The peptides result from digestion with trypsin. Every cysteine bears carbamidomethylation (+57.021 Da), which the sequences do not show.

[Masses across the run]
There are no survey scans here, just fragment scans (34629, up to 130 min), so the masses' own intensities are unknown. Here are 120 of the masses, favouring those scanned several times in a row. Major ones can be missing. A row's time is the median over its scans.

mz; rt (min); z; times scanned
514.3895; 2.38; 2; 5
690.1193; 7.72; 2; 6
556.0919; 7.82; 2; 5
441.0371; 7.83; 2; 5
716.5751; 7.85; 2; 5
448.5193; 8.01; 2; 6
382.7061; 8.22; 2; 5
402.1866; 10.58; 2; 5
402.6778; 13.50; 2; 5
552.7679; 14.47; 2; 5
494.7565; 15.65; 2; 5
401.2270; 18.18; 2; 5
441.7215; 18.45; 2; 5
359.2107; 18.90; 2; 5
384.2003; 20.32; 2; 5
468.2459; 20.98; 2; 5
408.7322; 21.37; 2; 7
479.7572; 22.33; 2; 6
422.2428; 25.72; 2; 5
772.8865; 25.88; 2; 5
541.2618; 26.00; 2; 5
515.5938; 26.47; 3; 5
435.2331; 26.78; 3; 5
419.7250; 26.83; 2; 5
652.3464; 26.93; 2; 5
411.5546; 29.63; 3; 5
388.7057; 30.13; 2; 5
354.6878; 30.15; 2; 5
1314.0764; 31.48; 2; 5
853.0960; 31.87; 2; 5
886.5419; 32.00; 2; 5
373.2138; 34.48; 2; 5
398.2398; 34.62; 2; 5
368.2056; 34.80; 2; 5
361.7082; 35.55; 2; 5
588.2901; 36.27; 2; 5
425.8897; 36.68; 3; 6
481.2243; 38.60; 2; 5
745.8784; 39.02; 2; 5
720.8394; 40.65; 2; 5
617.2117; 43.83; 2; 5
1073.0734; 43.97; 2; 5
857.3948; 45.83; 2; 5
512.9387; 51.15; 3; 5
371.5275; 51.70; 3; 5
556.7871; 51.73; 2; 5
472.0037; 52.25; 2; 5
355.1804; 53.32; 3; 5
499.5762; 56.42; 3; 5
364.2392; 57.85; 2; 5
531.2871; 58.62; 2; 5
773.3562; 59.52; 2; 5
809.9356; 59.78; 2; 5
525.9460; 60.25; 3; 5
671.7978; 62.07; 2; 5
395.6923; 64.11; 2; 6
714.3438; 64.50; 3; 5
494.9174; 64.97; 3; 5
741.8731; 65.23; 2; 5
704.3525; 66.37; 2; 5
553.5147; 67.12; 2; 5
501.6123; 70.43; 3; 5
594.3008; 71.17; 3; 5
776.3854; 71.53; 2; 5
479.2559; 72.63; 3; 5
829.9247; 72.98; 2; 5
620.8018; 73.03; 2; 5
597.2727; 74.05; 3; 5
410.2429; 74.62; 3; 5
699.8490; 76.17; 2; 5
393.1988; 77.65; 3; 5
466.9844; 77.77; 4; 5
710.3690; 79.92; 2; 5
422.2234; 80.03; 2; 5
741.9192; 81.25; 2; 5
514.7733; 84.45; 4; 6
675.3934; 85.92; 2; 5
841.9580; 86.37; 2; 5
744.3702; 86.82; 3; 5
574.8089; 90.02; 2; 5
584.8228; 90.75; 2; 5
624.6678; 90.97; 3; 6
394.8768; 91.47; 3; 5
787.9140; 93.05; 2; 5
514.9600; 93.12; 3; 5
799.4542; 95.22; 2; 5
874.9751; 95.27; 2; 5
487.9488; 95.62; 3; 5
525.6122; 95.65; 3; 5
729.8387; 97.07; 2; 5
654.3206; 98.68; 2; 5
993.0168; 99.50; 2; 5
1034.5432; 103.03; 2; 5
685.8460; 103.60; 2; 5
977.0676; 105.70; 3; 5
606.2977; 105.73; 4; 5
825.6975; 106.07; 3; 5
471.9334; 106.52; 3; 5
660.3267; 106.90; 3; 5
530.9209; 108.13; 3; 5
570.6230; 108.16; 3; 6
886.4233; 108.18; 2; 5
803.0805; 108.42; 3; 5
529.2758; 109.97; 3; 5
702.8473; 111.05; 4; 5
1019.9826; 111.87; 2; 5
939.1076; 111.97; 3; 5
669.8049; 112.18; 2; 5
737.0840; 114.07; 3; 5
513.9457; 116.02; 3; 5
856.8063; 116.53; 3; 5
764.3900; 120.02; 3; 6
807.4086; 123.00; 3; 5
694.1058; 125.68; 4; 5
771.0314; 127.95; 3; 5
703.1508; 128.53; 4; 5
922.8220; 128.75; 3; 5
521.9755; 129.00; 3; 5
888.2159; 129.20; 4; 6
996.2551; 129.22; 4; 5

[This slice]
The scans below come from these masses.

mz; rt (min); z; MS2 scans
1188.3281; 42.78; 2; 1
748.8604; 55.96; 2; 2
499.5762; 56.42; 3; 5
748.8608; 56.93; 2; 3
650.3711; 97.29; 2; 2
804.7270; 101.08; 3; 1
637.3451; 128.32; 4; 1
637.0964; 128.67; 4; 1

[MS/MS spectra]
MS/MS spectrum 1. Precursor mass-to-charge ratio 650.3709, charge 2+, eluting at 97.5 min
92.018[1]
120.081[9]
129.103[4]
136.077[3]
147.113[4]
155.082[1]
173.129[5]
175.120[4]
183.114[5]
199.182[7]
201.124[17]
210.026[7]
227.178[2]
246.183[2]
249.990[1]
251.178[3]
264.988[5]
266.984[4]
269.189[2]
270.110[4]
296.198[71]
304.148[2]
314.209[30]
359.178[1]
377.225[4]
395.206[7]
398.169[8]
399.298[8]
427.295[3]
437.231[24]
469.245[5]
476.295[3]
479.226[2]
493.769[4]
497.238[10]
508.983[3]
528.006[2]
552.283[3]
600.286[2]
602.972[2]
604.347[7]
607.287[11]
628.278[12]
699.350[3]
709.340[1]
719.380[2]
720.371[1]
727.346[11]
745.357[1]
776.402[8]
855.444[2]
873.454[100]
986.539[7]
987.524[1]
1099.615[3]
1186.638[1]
Ion assignments:
  129.103 y1-H2O
  147.113 y1
  155.082 internal PG
  173.129 a2
  183.114 b2-H2O
  199.182 internal LL-CO
  201.124 b2
  227.178 internal LL
  246.183 y2
  270.110 internal PGD
  296.198 b3-H2O
  314.209 b3
  359.178 internal GAVM
  377.225 y3
  398.169 internal PGDGA
  399.298 a4
  427.295 b4
  437.231 y9++
  476.295 y4
  493.769 y10++
  497.238 internal PGDGAV
  604.347 y6
  719.380 y7
  776.402 y8
  855.444 y9-H2O
  873.454 y9
  986.539 y10
  1099.615 y11
Proposed sequence: LSLLPGDGAVMVK (prob. 99%)

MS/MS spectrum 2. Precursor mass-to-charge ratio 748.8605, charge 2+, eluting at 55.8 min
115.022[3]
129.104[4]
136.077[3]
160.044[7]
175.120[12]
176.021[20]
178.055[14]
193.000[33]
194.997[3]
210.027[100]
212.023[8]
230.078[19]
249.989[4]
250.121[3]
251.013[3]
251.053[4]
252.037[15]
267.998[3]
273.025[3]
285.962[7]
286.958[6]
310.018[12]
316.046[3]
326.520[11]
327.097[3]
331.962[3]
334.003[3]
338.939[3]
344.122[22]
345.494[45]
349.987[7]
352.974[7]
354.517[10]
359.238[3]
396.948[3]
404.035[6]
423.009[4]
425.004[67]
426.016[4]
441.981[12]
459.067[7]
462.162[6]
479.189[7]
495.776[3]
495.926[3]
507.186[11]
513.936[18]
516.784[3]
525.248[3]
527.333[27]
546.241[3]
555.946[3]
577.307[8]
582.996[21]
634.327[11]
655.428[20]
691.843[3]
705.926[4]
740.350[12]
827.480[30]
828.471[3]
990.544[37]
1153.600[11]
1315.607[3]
Ion assignments:
  136.077 immonium Y
  175.120 y1
  230.078 b2
  327.097 b3-NH3
  344.122 b3
  359.238 y3
  479.189 a4
  495.776 y9++
  507.186 b4
  527.333 y5
  577.307 y10++
  634.327 y11++
  655.428 y6
  691.843 y12++
  740.350 prec-NH3++
  827.480 y8
  990.544 y9
  1153.600 y10
Proposed sequence: NDNYYGDKPALAR (prob. 99%)

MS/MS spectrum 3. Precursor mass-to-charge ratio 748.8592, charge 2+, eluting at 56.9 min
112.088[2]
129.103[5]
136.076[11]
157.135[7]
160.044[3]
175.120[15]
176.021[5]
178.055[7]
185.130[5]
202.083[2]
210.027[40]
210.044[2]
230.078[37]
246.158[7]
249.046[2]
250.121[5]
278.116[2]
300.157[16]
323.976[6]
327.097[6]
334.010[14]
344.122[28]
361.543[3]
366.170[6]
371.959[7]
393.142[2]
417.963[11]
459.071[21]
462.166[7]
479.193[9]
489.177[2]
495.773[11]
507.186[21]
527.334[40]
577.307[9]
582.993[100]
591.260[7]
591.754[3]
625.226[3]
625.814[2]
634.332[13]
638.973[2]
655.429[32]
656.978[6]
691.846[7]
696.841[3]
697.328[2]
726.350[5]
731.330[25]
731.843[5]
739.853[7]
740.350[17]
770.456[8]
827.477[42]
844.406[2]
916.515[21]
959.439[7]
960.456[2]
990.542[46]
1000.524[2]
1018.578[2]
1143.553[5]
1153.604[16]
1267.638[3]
The same precursor as scan 2. Recurring here: that scan's y6, y8, y9, y9++, y10, y10++, y11++ and y12++.
Ion assignments:
  112.088 immonium R-NH3
  136.076 immonium Y
  157.135 internal AL-CO
  175.120 y1
  185.130 internal AL
  202.083 a2
  230.078 b2
  246.158 y2
  250.121 internal NY-CO
  278.116 internal NY
  327.097 b3-NH3
  344.122 b3
  393.142 internal DNY
  479.193 a4
  489.177 b4-H2O
  495.773 y9++
  507.186 b4
  527.334 y5
  577.307 y10++
  625.814 y11-NH3++
  634.332 y11++
  655.429 y6
  691.846 y12++
  739.853 prec-H2O++
  740.350 prec-NH3++
  770.456 y7
  827.477 y8
  990.542 y9
  1153.604 y10
  1267.638 y11
Proposed sequence: NDNYYGDKPALAR (prob. 99%)

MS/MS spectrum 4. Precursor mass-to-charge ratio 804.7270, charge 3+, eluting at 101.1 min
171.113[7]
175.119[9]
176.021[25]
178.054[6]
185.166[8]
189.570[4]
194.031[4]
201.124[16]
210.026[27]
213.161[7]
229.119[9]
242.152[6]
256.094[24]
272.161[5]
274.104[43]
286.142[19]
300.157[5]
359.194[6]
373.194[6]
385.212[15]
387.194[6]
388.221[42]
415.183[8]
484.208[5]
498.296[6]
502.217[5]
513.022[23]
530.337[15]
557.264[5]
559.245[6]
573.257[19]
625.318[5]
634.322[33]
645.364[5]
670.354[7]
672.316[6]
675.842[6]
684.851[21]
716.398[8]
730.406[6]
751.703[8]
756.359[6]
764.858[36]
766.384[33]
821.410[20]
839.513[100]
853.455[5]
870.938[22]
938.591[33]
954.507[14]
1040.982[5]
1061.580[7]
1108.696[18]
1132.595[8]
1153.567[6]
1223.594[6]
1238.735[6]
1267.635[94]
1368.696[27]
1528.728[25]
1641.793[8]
Ion assignments:
  171.113 internal AV
  175.119 y1
  185.166 internal VI-CO
  201.124 internal DI-CO
  213.161 internal VI
  229.119 internal DI
  256.094 b3-H2O
  274.104 b3
  286.142 internal DAV
  300.157 internal IDA
  359.194 a4
  373.194 internal VIC
  385.212 internal DAVV
  387.194 b4
  415.183 internal DIDA
  484.208 b5-H2O
  502.217 b5
  530.337 y4
  573.257 b6
  625.318 y11-H2O++
  634.322 y11++
  645.364 y5
  672.316 b7
  675.842 y12-H2O++
  684.851 y12++
  716.398 y6
  756.359 y13-NH3++
  764.858 y13++
  821.410 y14++
  853.455 y7
  870.938 y15++
  954.507 y8
  1153.567 y10-NH3
  1267.635 y11
  1368.696 y12
  1528.728 y13
  1641.793 y14
Proposed sequence: ASDIDAVVICTPTDTHADLIER (prob. 99%)

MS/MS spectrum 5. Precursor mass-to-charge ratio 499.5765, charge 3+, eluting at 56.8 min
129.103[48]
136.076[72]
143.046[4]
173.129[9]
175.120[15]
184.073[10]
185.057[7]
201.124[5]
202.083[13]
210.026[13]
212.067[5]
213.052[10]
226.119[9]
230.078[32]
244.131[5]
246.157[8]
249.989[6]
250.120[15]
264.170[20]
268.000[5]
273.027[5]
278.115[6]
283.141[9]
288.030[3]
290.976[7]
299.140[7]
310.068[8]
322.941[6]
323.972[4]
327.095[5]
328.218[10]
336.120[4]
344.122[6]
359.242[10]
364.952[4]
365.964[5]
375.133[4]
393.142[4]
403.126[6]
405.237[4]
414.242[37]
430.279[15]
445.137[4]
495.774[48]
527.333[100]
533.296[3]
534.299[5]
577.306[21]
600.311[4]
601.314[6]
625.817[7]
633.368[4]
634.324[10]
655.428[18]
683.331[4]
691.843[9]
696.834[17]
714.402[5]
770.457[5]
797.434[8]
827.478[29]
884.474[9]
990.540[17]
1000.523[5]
The same neutral mass as scan 2, at another charge. Recurring here: scan 2's y5, y6, y8, y9, y9++, y10++, y11++ and y12++.
Ion assignments:
  136.076 immonium Y
  175.120 y1
  202.083 a2
  212.067 b2-H2O
  213.052 b2-NH3
  230.078 b2
  244.131 internal DK
  246.157 y2
  250.120 internal NY-CO
  264.170 y5++
  278.115 internal NY
  327.095 b3-NH3
  328.218 y6++
  336.120 internal YGD
  344.122 b3
  359.242 y3
  393.142 internal DNY
  405.237 y8-H2O++
  414.242 y8++
  430.279 y4
  495.774 y9++
  527.333 y5
  577.306 y10++
  625.817 y11-NH3++
  634.324 y11++
  655.428 y6
  683.331 y12-NH3++
  691.843 y12++
  770.457 y7
  827.478 y8
  990.540 y9
Proposed sequence: NDNYYGDKPALAR (prob. 99%)

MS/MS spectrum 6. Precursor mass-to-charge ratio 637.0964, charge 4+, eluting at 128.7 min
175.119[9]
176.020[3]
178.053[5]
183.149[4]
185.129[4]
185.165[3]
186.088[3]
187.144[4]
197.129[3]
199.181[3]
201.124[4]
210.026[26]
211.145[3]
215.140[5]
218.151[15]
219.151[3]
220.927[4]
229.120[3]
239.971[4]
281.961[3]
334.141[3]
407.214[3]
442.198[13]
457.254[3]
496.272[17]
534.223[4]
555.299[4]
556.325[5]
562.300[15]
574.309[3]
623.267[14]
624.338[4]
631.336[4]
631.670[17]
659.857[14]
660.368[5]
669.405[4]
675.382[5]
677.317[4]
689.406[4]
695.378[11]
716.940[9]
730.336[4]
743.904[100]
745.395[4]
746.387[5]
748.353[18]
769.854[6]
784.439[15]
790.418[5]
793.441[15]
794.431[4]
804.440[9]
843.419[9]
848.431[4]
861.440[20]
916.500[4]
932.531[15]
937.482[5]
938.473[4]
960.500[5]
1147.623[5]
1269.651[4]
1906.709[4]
Ion assignments:
  185.129 internal AL
  187.144 a2
  197.129 b2-H2O
  201.124 y2-NH3
  215.140 b2
  218.151 y2
  229.120 internal DI
  334.141 internal GEF
  442.198 internal PAASD
  496.272 y15+++
  624.338 y12++
  659.857 y13++
  677.317 b6
  689.406 y7
  695.378 y14++
  730.336 b7-H2O
  743.904 y15++
  748.353 b7
  784.439 y16-H2O++
  793.441 y16++
  804.440 y8
  843.419 b8-H2O
  861.440 b8
  932.531 y9
  960.500 b9
Proposed sequence: LTGEFEALVVPAASDIKDMAGLVAK (prob. 99%)

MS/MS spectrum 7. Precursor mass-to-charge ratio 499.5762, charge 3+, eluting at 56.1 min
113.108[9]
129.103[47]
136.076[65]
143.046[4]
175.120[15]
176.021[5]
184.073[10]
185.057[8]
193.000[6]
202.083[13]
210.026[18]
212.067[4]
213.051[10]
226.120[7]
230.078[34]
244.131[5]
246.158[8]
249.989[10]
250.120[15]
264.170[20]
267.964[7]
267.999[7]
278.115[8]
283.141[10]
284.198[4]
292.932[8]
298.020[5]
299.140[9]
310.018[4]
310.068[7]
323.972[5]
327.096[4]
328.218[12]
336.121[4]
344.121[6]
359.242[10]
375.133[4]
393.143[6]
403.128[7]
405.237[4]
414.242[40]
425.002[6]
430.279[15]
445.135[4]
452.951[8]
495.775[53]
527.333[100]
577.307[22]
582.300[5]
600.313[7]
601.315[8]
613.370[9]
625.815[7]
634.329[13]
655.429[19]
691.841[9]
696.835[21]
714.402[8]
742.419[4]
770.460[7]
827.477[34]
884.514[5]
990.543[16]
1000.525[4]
The same neutral mass as scan 2, in a different charge state and at about the same time. The peaks in common include that scan's y5, y6, y8, y9, y9++, y10++, y11++ and y12++.
Ion assignments:
  136.076 immonium Y
  175.120 y1
  202.083 a2
  212.067 b2-H2O
  213.051 b2-NH3
  230.078 b2
  244.131 internal DK
  246.158 y2
  250.120 internal NY-CO
  264.170 y5++
  278.115 internal NY
  327.096 b3-NH3
  328.218 y6++
  336.121 internal YGD
  344.121 b3
  359.242 y3
  393.143 internal DNY
  405.237 y8-H2O++
  414.242 y8++
  430.279 y4
  495.775 y9++
  527.333 y5
  577.307 y10++
  625.815 y11-NH3++
  634.329 y11++
  655.429 y6
  691.841 y12++
  770.460 y7
  827.477 y8
  990.543 y9
Proposed sequence: NDNYYGDKPALAR (prob. 99%)

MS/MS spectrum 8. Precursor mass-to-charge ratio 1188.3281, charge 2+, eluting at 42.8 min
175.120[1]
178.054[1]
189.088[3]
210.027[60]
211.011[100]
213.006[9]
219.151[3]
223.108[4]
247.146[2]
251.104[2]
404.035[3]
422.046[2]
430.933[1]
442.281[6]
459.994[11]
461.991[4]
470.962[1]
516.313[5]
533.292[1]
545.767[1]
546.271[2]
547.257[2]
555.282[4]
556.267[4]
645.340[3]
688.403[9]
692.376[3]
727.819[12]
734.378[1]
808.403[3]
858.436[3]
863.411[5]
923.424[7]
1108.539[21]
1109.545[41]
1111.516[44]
Ion assignments: no ion series assigned
Proposed sequence: none found

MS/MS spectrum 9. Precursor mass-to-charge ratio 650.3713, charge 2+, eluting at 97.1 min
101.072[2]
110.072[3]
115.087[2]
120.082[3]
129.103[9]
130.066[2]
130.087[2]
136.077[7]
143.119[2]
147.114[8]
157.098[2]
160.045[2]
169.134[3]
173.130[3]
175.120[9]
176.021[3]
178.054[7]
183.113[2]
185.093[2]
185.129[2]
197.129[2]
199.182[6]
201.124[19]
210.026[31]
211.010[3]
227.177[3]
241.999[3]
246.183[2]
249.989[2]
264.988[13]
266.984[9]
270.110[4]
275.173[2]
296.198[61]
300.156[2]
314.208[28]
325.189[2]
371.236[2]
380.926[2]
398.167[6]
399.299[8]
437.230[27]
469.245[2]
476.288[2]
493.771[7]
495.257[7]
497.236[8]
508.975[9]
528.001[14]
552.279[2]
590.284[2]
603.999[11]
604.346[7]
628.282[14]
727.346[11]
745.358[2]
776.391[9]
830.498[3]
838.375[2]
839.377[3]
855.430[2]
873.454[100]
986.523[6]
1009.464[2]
The same precursor as scan 1 and at about the same time. The peaks in common include that scan's y2, y4, y6, y8, y9, y9++, y10 and y10++.
Ion assignments:
  129.103 y1-H2O
  130.087 y1-NH3
  147.114 y1
  173.130 a2
  183.113 b2-H2O
  199.182 internal LL-CO
  201.124 b2
  227.177 internal LL
  246.183 y2
  270.110 internal PGD
  296.198 b3-H2O
  314.208 b3
  398.167 internal PGDGA
  437.230 y9++
  476.288 y4
  493.771 y10++
  497.236 internal PGDGAV
  604.346 y6
  776.391 y8
  855.430 y9-H2O
  873.454 y9
  986.523 y10
Proposed sequence: LSLLPGDGAVMVK (prob. 99%)

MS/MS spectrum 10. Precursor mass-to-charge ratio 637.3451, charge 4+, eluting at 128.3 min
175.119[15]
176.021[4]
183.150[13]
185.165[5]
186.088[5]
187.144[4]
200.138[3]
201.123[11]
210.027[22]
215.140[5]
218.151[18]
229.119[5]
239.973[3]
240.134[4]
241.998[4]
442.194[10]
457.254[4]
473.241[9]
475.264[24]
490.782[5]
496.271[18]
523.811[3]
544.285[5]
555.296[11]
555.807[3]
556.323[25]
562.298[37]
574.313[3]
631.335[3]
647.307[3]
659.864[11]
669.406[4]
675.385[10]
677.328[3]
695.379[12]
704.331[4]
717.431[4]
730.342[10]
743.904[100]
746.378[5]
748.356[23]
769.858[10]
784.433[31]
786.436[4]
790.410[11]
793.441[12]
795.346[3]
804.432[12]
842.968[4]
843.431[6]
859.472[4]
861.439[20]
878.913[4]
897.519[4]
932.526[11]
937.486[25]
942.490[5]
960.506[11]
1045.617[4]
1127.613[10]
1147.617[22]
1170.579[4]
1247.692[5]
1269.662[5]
Ion assignments:
  187.144 a2
  200.138 y2-H2O
  201.123 y2-NH3
  215.140 b2
  218.151 y2
  229.119 internal DI
  240.134 internal PAA
  442.194 internal PAASD
  496.271 y15+++
  659.864 y13++
  695.379 y14++
  730.342 b7-H2O
  743.904 y15++
  748.356 b7
  784.433 y16-H2O++
  793.441 y16++
  804.432 y8
  842.968 y17++
  843.431 b8-H2O
  861.439 b8
  932.526 y9
  942.490 b9-H2O
  960.506 b9
  1045.617 y10
Proposed sequence: LTGEFEALVVPAASDIKDMAGLVAK as its M+1 isotope (prob. 90%)

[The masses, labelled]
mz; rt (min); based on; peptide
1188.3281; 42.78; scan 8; not assigned
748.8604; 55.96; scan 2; NDNYYGDKPALAR
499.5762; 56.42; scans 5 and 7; NDNYYGDKPALAR
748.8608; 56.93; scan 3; NDNYYGDKPALAR
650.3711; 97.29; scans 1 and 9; LSLLPGDGAVMVK
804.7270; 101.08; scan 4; ASDIDAVVICTPTDTHADLIER
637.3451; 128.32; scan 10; LTGEFEALVVPAASDIKDMAGLVAK as its M+1 isotope
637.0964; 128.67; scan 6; LTGEFEALVVPAASDIKDMAGLVAK